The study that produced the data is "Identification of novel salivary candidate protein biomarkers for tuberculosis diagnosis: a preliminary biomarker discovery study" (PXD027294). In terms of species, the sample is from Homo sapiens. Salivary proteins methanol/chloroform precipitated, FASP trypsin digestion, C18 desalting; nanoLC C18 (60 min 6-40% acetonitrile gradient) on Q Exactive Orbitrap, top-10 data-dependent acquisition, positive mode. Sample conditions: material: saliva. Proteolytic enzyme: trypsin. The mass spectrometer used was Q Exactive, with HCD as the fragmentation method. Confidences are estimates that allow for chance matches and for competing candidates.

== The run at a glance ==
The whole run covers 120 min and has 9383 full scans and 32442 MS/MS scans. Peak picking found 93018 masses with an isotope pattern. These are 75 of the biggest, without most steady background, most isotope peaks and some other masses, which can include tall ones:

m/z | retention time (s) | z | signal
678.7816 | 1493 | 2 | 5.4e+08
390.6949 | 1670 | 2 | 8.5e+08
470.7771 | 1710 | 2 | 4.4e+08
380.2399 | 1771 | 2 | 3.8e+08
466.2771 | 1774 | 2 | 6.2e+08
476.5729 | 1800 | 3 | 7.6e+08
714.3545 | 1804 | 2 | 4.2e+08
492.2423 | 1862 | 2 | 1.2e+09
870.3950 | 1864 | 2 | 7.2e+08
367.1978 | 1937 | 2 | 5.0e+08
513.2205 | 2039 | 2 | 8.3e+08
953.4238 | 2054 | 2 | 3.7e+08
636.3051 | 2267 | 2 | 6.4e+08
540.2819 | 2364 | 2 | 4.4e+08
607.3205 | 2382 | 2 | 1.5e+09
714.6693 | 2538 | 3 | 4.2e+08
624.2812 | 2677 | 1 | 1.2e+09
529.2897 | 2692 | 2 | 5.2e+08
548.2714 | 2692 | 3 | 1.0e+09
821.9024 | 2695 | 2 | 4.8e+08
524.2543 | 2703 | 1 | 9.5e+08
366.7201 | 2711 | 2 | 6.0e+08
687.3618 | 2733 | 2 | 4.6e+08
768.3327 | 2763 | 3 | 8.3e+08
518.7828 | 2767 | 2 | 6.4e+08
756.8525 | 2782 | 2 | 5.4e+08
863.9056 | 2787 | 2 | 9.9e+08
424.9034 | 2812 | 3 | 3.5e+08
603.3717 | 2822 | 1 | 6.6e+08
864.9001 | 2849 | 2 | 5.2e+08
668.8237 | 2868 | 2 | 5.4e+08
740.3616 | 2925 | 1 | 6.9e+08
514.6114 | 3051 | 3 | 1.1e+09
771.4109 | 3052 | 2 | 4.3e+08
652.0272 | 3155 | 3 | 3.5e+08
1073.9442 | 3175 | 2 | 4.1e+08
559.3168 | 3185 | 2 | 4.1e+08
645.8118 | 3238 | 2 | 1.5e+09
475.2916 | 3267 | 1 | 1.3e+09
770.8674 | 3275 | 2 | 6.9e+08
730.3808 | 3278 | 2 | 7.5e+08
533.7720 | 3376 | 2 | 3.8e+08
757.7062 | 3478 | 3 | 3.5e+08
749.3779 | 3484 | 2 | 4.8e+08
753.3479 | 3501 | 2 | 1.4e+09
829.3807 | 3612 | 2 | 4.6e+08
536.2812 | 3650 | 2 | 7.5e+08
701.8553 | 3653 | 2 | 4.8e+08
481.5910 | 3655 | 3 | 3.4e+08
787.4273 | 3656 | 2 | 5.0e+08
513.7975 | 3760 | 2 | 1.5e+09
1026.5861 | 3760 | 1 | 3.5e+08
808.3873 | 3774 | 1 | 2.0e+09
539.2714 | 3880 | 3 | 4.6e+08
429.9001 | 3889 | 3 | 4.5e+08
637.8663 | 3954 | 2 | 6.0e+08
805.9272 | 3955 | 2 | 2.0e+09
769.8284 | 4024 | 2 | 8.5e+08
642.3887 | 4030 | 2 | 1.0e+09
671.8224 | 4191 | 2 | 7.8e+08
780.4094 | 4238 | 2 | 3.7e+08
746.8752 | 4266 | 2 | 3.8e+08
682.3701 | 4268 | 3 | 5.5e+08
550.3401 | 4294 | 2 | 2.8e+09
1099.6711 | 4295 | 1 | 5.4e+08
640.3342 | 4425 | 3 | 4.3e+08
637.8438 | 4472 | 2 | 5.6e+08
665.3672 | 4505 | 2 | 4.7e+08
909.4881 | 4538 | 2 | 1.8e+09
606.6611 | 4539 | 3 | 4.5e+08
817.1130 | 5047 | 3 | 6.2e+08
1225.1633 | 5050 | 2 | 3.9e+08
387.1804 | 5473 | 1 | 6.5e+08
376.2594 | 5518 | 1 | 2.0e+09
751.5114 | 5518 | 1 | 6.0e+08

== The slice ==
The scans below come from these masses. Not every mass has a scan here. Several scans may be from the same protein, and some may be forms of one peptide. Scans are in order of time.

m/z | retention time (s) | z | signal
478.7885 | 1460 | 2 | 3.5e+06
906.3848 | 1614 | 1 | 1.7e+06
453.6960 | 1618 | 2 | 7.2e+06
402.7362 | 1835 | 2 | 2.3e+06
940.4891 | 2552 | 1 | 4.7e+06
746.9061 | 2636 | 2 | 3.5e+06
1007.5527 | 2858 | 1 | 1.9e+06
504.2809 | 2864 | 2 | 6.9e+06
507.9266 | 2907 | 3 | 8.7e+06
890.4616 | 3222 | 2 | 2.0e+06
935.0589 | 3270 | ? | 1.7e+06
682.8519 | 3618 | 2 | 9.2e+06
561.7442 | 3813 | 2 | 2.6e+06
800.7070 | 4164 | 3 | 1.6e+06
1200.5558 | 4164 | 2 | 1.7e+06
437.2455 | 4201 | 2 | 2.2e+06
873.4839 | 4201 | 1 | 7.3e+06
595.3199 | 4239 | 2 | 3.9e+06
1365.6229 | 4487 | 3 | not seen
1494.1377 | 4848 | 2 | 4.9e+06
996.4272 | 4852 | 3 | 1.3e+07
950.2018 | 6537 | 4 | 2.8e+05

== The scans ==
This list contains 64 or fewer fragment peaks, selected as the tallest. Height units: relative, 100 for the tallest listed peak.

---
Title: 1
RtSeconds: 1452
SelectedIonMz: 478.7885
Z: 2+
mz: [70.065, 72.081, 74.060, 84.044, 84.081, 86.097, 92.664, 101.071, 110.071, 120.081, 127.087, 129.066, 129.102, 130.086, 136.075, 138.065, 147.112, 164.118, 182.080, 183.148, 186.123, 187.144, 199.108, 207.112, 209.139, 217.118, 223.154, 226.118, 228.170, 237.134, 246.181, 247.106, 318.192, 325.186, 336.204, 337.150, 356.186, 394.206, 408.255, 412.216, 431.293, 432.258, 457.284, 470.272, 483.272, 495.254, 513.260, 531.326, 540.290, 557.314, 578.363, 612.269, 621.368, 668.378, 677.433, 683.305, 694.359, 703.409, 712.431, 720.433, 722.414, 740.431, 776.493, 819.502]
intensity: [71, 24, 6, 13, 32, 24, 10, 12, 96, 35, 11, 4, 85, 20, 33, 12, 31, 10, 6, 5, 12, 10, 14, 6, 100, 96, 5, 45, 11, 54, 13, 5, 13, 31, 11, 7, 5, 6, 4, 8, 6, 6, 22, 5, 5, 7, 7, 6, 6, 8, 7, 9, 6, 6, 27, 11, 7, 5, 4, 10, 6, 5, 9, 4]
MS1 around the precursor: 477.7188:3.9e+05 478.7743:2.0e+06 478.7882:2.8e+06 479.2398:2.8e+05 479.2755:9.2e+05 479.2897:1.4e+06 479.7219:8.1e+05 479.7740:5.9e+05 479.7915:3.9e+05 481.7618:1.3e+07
Peak assignments: 209.14 is a2, 110.07 is immonium H, 129.10 is y1-H2O, 237.13 is b2, 120.08 is immonium F, 84.08 is immonium K-NH3, 147.11 is y1, 72.08 is immonium V, 457.28 is y4-NH3, 130.09 is y1-NH3, 246.18 is y2, 318.19 is b3-H2O, 336.20 is b3, 228.17 is y2-H2O, 720.43 is y6, 694.36 is b6-NH3, 621.37 is y5, 540.29 is b5, 470.27 is parent-NH3²⁺, 703.41 is y6-NH3, 483.27 is b4, 819.50 is y7
Match: HVVFGK(+43.01)VK, probability 0.90

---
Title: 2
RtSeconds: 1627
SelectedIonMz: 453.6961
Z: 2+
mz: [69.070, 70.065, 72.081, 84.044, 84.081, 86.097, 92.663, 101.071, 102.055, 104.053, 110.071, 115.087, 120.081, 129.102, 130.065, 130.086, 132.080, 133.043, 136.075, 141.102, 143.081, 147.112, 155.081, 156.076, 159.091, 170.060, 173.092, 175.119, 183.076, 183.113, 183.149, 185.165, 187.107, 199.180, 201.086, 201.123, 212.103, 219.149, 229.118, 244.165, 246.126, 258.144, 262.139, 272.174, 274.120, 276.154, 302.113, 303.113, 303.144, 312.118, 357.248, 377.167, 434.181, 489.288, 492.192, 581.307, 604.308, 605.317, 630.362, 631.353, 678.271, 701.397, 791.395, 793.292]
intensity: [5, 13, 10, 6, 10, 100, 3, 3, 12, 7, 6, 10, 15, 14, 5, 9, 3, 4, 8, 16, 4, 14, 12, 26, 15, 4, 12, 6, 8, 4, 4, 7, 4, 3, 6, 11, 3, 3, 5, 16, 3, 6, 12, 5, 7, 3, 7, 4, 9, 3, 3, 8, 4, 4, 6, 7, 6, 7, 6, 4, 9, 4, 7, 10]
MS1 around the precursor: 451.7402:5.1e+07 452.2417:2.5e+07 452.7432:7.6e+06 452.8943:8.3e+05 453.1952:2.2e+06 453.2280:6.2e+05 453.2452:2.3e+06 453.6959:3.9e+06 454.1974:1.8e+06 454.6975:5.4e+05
Peak assignments: 86.10 is immonium L/I, 159.09 is immonium W, 147.11 is y1, 129.10 is y1-H2O, 262.14 is y2, 201.12 is a2, 793.29 is y6, 84.08 is immonium K-NH3, 678.27 is y5, 130.09 is y1-NH3, 377.17 is y3, 492.19 is y4, 229.12 is b2
Match: IDWDDDK, probability 0.99

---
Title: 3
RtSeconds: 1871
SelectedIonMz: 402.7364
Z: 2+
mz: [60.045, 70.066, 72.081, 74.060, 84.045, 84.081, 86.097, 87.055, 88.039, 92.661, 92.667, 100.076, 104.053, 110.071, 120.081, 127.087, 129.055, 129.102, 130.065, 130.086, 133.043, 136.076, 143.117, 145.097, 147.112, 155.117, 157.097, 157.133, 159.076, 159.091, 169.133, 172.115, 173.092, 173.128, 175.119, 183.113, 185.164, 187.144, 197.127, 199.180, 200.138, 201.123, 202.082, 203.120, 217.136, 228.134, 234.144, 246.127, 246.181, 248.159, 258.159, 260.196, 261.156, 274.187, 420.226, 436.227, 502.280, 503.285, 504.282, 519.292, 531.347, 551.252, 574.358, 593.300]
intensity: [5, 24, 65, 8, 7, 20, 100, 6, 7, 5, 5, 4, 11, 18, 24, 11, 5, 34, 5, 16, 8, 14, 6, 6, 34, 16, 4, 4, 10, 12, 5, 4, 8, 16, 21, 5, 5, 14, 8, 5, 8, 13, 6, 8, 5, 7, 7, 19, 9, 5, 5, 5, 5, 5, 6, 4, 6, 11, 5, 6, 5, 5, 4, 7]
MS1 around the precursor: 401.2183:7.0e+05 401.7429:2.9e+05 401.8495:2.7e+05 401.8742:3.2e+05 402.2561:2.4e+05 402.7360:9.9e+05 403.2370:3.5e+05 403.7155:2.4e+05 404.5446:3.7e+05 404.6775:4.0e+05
Peak assignments: 86.10 is immonium L/I, 72.08 is immonium V, 129.10 is y1-H2O, 147.11 is y1, 84.08 is immonium K-NH3, 130.09 is y1-NH3, 159.09 is immonium W, 246.18 is y2, 74.06 is a1, 173.09 is b2, 145.10 is a2, 519.29 is y4, 60.05 is immonium S
Match: TALSWVK, probability 0.95

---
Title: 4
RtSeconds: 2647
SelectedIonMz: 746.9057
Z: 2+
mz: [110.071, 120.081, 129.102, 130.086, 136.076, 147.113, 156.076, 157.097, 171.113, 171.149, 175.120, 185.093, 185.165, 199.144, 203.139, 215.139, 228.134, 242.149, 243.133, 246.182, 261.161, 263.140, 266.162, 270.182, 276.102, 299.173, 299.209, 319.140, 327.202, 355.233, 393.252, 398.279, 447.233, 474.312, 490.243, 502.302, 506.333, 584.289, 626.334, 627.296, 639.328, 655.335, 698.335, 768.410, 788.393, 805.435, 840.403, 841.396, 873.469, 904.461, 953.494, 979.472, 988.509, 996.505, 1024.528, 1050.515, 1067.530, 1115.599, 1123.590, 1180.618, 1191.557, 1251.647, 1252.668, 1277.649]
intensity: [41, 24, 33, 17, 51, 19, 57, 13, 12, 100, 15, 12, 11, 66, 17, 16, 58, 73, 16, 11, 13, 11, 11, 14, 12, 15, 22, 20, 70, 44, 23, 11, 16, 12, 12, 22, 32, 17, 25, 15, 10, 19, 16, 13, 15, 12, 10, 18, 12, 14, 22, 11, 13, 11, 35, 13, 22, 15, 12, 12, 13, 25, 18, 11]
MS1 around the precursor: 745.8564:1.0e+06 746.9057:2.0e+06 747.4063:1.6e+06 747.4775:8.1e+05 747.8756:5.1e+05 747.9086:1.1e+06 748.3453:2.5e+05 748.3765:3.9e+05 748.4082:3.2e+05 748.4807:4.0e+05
Peak assignments: -
Match: no peptide assigned

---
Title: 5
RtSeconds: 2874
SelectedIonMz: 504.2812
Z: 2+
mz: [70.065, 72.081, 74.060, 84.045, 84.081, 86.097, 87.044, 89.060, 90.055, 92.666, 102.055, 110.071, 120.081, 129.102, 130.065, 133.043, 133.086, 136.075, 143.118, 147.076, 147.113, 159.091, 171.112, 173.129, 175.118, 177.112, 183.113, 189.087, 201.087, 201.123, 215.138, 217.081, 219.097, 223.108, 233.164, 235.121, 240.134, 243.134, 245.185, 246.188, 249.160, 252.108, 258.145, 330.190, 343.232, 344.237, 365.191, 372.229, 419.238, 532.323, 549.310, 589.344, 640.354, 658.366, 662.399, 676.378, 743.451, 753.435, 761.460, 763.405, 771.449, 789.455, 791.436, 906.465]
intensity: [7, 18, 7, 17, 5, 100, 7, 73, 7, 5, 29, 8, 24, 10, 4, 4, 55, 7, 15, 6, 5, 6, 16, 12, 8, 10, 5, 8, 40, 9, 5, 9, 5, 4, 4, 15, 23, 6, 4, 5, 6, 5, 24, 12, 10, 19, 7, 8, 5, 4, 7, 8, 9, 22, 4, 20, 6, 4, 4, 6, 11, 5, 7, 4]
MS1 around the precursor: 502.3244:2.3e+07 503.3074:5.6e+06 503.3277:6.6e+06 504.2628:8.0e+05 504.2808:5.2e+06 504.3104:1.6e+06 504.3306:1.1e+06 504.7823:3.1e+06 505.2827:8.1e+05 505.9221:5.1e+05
Peak assignments: 86.10 is immonium L/I, 201.09 is y2-H2O, 102.06 is immonium E, 258.15 is int. LGS, 240.13 is int. LGS-H2O, 658.37 is b7-H2O, 676.38 is b7, 84.05 is immonium E-H2O, 235.12 is b2, 330.19 is b3-H2O, 771.45 is b8-H2O, 110.07 is immonium H, 589.34 is b6, 90.06 is y1, 70.07 is immonium P, 219.10 is y2, 419.24 is b4, 789.46 is b8, 761.46 is a8, 532.32 is b5
Match: HPLALGSLEA, probability 0.99

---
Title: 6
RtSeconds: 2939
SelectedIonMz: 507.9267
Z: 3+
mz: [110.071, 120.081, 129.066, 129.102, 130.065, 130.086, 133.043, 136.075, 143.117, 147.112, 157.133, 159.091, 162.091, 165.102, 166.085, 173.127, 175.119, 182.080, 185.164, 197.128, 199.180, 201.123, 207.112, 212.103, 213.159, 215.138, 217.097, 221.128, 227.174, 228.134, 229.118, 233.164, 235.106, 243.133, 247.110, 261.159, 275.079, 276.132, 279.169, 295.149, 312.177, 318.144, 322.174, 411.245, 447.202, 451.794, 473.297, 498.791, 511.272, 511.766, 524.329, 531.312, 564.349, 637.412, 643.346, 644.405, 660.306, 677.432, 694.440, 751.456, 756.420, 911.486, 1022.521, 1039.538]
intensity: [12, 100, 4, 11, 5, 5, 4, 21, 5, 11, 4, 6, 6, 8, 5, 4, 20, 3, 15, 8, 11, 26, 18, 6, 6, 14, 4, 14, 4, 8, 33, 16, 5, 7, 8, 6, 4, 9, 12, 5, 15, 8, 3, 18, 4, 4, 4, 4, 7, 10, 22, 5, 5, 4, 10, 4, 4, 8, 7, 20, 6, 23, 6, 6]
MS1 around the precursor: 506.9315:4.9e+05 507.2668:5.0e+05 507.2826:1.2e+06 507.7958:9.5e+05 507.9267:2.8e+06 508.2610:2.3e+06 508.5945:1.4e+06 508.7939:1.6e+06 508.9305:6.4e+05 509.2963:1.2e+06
Peak assignments: 120.08 is immonium F, 911.49 is y8, 524.33 is y4, 175.12 is y1, 751.46 is y7, 207.11 is a2, 411.25 is y3, 185.16 is int. LV-CO, 312.18 is y2, 110.07 is immonium H, 199.18 is int. IL-CO, 511.77 is y9-NH3²⁺, 276.13 is int. FQ, 318.14 is b3-H2O, 228.13 is int. GGI, 694.44 is y6, 213.16 is int. LV, 1039.54 is y9, 1022.52 is y9-NH3, 235.11 is b2, 295.15 is y2-NH3, 227.17 is int. IL, 217.10 is b2-H2O, 637.41 is y5, 133.04 is immonium C(cam), 275.08 is int. C(+57.02)GG
Match: FSTFQC(+57.02)GGILVHR, probability 0.99

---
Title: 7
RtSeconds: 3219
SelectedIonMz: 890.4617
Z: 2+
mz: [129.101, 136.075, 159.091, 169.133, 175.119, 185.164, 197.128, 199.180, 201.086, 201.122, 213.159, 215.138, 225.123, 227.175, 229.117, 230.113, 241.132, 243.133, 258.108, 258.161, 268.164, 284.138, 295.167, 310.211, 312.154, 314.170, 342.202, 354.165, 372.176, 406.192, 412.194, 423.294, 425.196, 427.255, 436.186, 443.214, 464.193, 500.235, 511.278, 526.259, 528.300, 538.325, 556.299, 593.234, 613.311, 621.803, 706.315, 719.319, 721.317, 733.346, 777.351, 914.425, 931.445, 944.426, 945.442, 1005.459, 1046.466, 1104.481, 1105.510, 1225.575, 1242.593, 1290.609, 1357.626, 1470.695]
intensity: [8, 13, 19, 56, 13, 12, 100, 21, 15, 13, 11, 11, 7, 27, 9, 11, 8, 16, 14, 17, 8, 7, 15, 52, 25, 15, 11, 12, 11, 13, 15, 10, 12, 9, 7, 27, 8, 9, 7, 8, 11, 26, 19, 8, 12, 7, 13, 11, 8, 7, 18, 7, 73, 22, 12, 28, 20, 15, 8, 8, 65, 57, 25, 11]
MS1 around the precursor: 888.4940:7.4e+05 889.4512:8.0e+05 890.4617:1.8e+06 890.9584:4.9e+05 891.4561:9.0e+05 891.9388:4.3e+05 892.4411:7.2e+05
Peak assignments: 197.13 is b2, 931.45 is y9, 1242.59 is y12, 169.13 is a2, 310.21 is b3, 227.18 is int. IL, 538.33 is b5, 312.15 is int. DPV, 1357.63 is y13, 199.18 is int. IL-CO, 1046.47 is y10, 201.12 is int. LD-CO, 406.19 is y4, 185.16 is int. VI-CO, 342.20 is int. ILD, 213.16 is int. VI, 1470.70 is y14, 423.29 is b4, 229.12 is int. LD, 1225.58 is y12-NH3, 129.10 is y1-H2O, 526.26 is int. PTNNV, 914.43 is y9-NH3, 733.35 is y7, 621.80 is y12²⁺
Match: PVILDPVDPTNNVSGDK, probability 0.99

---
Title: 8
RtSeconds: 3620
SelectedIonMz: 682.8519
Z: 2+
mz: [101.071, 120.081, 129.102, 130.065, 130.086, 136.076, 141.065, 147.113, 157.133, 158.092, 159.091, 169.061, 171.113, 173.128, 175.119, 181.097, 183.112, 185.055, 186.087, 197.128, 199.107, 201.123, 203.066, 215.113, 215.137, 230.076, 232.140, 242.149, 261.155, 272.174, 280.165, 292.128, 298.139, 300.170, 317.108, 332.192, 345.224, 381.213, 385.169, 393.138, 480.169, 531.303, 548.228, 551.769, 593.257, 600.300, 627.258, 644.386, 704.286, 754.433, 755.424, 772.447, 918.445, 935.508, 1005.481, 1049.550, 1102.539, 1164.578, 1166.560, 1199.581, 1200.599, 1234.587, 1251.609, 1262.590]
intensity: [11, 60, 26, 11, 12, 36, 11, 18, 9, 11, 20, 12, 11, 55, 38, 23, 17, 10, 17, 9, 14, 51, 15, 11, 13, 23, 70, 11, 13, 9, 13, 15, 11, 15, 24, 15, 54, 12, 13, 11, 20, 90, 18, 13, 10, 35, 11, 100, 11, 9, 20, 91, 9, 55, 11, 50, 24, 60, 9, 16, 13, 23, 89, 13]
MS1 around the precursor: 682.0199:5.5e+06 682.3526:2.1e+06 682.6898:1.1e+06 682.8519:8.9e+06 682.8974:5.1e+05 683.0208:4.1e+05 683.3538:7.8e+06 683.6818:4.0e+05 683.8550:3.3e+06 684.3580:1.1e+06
Peak assignments: 644.39 is y5, 772.45 is y6, 531.30 is y4, 1251.61 is y10, 232.14 is y2, 1164.58 is y9, 173.13 is a2, 935.51 is y7, 345.22 is y3, 201.12 is b2, 1049.55 is y8, 175.12 is y1, 136.08 is immonium Y, 317.11 is int. SDN, 230.08 is int. DN, 1234.59 is y10-NH3, 755.42 is y6-NH3, 159.09 is immonium W, 480.17 is int. SDNY, 183.11 is b2-H2O, 300.17 is int. LW, 292.13 is int. YQ, 203.07 is int. SD, 171.11 is int. LG, 393.14 is int. DNY, 158.09 is y1-NH3, 101.07 is immonium Q, 298.14 is b3-H2O, 242.15 is int. QL, 215.11 is y2-NH3, 704.29 is b6-NH3, 185.06 is int. SD-H2O, 593.26 is b5, 272.17 is int. LW-CO
Match: ISDNYQLWLGR, probability 0.99

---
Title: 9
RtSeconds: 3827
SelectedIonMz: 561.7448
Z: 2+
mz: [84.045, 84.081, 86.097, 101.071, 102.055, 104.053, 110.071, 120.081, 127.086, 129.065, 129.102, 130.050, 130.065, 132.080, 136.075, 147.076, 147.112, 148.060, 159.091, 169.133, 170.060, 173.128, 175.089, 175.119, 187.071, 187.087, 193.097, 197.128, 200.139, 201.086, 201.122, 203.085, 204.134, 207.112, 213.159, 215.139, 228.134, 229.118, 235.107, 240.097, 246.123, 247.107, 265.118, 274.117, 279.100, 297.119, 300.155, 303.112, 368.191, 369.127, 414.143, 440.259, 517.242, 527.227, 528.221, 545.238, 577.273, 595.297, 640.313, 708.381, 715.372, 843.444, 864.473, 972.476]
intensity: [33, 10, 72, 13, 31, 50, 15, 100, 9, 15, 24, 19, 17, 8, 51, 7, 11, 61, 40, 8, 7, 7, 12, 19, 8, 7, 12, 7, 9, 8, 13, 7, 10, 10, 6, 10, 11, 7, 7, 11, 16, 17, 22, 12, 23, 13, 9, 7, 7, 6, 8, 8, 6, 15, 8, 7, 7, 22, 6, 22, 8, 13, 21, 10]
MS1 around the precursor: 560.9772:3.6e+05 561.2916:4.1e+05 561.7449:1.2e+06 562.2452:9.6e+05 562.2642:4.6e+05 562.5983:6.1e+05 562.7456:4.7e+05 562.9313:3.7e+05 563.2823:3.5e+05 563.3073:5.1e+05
Peak assignments: 86.10 is immonium L/I, 148.06 is y1, 104.05 is immonium M, 84.05 is immonium E-H2O, 102.06 is a1, 279.10 is y2, 130.05 is y1-H2O, 527.23 is b5-H2O, 300.16 is int. VEA, 528.22 is b5-NH3, 187.07 is b2, 414.14 is b4-H2O, 545.24 is b5, 303.11 is int. GMN, 517.24 is a5
Match: EGMNIVEAME, probability 0.70

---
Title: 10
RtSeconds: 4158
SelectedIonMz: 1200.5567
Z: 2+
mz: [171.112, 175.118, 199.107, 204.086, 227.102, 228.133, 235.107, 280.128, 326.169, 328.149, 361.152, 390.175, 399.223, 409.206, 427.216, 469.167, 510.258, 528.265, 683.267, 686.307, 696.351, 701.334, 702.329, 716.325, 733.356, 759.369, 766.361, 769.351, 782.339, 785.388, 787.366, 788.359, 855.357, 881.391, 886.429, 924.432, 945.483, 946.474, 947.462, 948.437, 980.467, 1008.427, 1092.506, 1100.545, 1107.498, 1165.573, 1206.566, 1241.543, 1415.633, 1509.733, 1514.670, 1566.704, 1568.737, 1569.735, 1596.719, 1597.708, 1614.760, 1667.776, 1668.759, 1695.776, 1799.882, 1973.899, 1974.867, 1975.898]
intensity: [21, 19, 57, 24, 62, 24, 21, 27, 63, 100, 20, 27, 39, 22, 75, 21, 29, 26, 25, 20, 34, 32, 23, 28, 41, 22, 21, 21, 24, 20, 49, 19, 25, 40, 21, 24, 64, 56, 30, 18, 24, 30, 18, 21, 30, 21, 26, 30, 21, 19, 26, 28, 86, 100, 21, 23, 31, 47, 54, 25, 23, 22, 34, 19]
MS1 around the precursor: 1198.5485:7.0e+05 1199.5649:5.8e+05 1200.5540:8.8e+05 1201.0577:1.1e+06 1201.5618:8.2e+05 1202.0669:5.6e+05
Peak assignments: 328.15 is b3, 427.22 is b4, 326.17 is int. PEV, 199.11 is b2, 787.37 is b7, 1667.78 is b15, 733.36 is y6, 399.22 is a4, 510.26 is b5-H2O, 716.33 is y6-NH3, 280.13 is y2, 390.18 is y3-H2O, 1514.67 is y13, 528.27 is b5, 1695.78 is y15-NH3, 759.37 is a7, 1973.90 is y17, 409.21 is b4-H2O, 886.43 is b8, 1100.55 is b10, 769.35 is b7-H2O, 469.17 is int. SHED, 171.11 is a2, 1596.72 is y14-NH3, 361.15 is int. VTC(+57.02), 1092.51 is y19-H2O²⁺
Match: TPEVTC(+57.02)VVVDVSHEDPEVQFN, probability 0.99

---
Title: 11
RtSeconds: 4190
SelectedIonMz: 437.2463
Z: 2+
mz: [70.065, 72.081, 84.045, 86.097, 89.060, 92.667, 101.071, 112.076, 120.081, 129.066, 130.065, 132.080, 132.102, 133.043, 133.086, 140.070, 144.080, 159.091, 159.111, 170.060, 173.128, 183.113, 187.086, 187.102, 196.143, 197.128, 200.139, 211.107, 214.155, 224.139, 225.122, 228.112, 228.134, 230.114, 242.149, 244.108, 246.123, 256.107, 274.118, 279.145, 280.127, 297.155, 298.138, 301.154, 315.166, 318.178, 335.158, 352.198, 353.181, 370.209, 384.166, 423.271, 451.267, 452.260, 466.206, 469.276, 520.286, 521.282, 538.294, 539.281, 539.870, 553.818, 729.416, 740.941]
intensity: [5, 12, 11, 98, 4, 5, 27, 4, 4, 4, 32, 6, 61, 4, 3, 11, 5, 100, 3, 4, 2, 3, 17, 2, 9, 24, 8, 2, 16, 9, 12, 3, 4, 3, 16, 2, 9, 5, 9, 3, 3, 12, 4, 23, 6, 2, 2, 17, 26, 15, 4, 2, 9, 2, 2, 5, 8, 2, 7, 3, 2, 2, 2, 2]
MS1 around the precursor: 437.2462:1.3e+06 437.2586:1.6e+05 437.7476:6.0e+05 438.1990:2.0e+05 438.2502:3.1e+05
Peak assignments: 159.09 is immonium W, 86.10 is immonium L/I, 132.10 is y1, 101.07 is a1, 353.18 is b3-NH3, 352.20 is b3-H2O, 242.15 is b2, 214.16 is a2, 370.21 is b3, 72.08 is immonium V, 297.16 is int. QVS-H2O, 225.12 is b2-NH3, 84.05 is immonium Q-NH3, 451.27 is b4-H2O, 274.12 is int. SW, 224.14 is b2-H2O, 246.12 is int. SW-CO, 200.14 is int. QV-CO, 538.29 is b5-H2O, 315.17 is int. QVS, 469.28 is b4, 256.11 is int. SW-H2O, 228.13 is int. QV, 539.28 is b5-NH3, 318.18 is y2
Match: QIQVSWL, probability 0.98

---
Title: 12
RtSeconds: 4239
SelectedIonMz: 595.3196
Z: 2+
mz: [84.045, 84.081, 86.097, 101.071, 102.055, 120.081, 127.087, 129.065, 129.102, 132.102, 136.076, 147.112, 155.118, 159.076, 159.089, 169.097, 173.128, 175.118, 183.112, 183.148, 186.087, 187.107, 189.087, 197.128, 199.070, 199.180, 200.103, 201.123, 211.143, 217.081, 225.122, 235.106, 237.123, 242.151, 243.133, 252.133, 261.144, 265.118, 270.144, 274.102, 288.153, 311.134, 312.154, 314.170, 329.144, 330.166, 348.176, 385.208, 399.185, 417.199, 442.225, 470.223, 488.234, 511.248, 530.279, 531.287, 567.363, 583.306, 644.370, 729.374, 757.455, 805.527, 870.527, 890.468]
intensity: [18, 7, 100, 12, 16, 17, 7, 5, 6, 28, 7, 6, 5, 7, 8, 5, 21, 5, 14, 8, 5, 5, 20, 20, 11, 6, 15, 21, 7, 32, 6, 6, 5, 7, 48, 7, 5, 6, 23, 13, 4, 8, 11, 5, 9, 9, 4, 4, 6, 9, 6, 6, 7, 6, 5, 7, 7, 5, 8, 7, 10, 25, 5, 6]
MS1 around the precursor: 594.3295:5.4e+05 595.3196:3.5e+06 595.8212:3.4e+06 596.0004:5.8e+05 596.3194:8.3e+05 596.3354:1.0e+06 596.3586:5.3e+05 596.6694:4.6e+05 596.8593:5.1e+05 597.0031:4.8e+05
Peak assignments: 86.10 is immonium L/I, 243.13 is y2-H2O, 132.10 is y1, 84.05 is immonium E-H2O, 102.06 is immonium E, 101.07 is immonium Q, 330.17 is y3-H2O, 729.37 is b6, 84.08 is immonium K-NH3, 261.14 is y2, 583.31 is b5-H2O, 348.18 is y3
Match: KTLEEQISEI, probability 0.70

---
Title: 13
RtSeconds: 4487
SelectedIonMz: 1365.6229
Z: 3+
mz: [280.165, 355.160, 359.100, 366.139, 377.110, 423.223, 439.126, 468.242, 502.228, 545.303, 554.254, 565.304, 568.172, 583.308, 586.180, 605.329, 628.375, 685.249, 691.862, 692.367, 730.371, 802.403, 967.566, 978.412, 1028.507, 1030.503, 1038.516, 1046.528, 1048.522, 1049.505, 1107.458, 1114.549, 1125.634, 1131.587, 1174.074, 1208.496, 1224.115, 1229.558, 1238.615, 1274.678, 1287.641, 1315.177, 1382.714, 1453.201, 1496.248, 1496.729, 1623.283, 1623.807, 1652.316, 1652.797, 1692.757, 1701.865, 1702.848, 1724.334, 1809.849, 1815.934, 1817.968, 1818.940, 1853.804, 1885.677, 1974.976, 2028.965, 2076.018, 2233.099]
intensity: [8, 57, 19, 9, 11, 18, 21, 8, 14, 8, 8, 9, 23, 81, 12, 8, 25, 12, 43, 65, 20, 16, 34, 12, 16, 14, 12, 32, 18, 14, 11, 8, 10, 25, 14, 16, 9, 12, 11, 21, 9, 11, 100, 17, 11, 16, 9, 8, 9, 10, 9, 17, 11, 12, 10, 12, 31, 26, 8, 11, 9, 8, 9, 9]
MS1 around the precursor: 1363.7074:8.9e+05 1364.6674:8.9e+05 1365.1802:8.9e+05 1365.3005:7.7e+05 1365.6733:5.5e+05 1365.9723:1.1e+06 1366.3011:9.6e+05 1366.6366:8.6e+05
Peak assignments: 1382.71 is y13, 692.37 is y13²⁺ 13C, 691.86 is y13²⁺, 967.57 is y9, 628.38 is y6, 359.10 is b3-H2O, 1701.87 is y16, 1038.52 is y19²⁺, 1315.18 is y25²⁺, 377.11 is b3, 1125.63 is y11, 1809.85 is y35²⁺, 2076.02 is y19, 1623.28 is y30²⁺, 1974.98 is y18
Match: DTC(+57.02)VGDSGGPLMC(+57.02)DGVLQGVTSWGYVPC(+57.02)GTPNKPSVAVR at M+1, probability 0.35 or DTC(+57.02)VGDSGGPLMC(+57.02)DGVLQ(+0.98)GVTSWGYVPC(+57.02)GTPNKPSVAVR, probability 0.30

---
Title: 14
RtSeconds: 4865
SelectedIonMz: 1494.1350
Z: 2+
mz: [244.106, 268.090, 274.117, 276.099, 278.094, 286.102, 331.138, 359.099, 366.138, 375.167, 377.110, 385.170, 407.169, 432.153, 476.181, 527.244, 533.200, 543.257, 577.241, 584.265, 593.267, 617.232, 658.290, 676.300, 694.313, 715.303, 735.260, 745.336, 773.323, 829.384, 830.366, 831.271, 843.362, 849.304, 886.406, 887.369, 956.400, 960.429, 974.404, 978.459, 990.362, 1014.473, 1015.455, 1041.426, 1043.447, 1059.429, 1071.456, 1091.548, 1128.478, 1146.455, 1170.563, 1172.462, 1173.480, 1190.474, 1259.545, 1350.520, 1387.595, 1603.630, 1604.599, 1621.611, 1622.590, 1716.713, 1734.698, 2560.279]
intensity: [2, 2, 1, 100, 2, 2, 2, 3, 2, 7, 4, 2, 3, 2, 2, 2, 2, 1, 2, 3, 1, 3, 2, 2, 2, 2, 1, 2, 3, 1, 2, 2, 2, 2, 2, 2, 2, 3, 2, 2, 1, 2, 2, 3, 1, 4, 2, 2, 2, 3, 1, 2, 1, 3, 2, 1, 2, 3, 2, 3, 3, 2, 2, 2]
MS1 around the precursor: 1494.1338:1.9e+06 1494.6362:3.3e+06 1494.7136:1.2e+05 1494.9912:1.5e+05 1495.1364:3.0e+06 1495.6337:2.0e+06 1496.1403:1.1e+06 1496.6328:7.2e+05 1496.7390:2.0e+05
Peak assignments: 276.10 is y2, 375.17 is y3, 1059.43 is b11, 377.11 is b3, 1041.43 is b11-H2O, 1621.61 is b16, 1190.47 is b12, 359.10 is b3-H2O, 407.17 is int. WGY, 1603.63 is b16-H2O, 1172.46 is b12-H2O, 432.15 is int. C(+57.02)VGD, 1734.70 is b17, 849.30 is b9, 476.18 is b4, 533.20 is b5, 331.14 is int. SWG, 1716.71 is b17-H2O, 244.11 is int. WG, 735.26 is b7, 1350.52 is b13, 274.12 is int. SW
Match: DTC(+57.02)VGDSGGPLMC(+57.02)DGVLQGVTSWGYVPC(+57.02), probability 0.90

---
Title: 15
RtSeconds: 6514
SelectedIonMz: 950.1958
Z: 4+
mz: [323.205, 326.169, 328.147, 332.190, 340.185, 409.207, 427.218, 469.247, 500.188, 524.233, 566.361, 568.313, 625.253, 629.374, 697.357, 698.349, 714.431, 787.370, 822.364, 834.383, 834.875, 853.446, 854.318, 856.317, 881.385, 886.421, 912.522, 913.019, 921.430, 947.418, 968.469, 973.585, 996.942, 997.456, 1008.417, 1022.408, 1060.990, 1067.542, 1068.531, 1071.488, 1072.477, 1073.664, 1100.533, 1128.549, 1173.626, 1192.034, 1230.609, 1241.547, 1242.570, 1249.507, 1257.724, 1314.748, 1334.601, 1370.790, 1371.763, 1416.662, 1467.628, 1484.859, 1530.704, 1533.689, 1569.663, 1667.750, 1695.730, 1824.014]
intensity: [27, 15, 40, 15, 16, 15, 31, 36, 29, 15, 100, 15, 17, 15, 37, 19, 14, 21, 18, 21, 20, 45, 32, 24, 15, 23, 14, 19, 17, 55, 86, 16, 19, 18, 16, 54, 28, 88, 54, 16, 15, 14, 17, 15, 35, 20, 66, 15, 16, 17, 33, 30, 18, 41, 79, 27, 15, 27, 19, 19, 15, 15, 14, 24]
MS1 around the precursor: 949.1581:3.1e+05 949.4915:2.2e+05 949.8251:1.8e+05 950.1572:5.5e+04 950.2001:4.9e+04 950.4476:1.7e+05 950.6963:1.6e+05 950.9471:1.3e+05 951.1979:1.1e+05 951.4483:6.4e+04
Against scan 10, this peptide measures about 1397.66 Da heavier. The peaks in common include that scan's b3, b4, b7, b8, b10 and b15.
Peak assignments: 1067.54 is y10, 968.47 is y9, 1230.61 is y11, 947.42 is b17²⁺, 853.45 is y8, 328.15 is b3, 697.36 is y6, 469.25 is y4, 427.22 is b4, 1060.99 is b19²⁺, 1416.66 is y12, 886.42 is b8, 787.37 is b7, 834.38 is b15²⁺, 1530.70 is y13, 996.94 is b18²⁺, 1100.53 is b10, 340.19 is y6-H2O²⁺, 326.17 is int. PEV, 332.19 is y3, 1667.75 is b15, 409.21 is b4-H2O, 568.31 is y5
Match: TPEVTC(+57.02)VVVDVSHEDPEVQFNWYVDGVEVHNAK, probability 0.99
Probable second peptide in the scan: THTC(+57.02)PPC(+57.02)PAPELLGGPSVFLFPPKPK, 3+, precursor 948.82. Ions: 500.19 is b4, 566.36 is y5, 854.32 is b7, 973.59 is y8, 1022.41 is b9

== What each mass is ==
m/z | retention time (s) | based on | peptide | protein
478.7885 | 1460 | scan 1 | HVVFGK(+43.01)VK | PPIA
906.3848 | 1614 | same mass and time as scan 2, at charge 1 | IDWDDDK | IGHV2-70D (or a close relative)
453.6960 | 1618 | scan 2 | IDWDDDK | IGHV2-70D (or a close relative)
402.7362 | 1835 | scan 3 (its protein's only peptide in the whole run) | TALSWVK | JMJD1C (rests on one peptide)
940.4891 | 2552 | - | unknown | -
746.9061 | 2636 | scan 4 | unknown | -
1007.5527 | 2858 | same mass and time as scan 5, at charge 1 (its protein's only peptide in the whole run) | HPLALGSLEA | CA6 (rests on one peptide)
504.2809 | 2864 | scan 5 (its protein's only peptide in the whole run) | HPLALGSLEA | CA6 (rests on one peptide)
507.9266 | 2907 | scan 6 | FSTFQC(+57.02)GGILVHR | KLK1
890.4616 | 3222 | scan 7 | PVILDPVDPTNNVSGDK | OAS2
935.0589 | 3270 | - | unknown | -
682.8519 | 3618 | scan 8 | ISDNYQLWLGR | KLK1
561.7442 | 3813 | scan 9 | EGMNIVEAME (uncertain) | PPIA, if the peptide is right
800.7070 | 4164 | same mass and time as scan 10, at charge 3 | TPEVTC(+57.02)VVVDVSHEDPEVQFN | IGHG2
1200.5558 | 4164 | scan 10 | TPEVTC(+57.02)VVVDVSHEDPEVQFN | IGHG2
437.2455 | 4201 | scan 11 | QIQVSWL | IGHM
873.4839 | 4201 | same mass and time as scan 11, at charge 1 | QIQVSWL | IGHM
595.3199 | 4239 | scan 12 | KTLEEQISEI (uncertain) | CDK5RAP2, if the peptide is right
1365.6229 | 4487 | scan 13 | DTC(+57.02)VGDSGGPLMC(+57.02)DGVLQGVTSWGYVPC(+57.02)GTPNKPSVAVR at M+1 (only a guess) | KLK1, if the peptide is right
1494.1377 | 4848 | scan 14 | DTC(+57.02)VGDSGGPLMC(+57.02)DGVLQGVTSWGYVPC(+57.02) | KLK1
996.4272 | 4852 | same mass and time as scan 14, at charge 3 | DTC(+57.02)VGDSGGPLMC(+57.02)DGVLQGVTSWGYVPC(+57.02) | KLK1
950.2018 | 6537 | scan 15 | TPEVTC(+57.02)VVVDVSHEDPEVQFNWYVDGVEVHNAK | IGHG2

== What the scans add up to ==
- Scans 6, 8 and 14: 3 peptides of Kallikrein-1 (KLK1, P06870). These scans cover residues 45-57, 67-77 and 208-235 of its 262 residues. Scan 13 may belong here too.
- Scans 10 and 15: 2 peptides of Immunoglobulin heavy constant gamma 2 (IGHG2, P01859). These scans cover residues 135-167 of its 395 residues.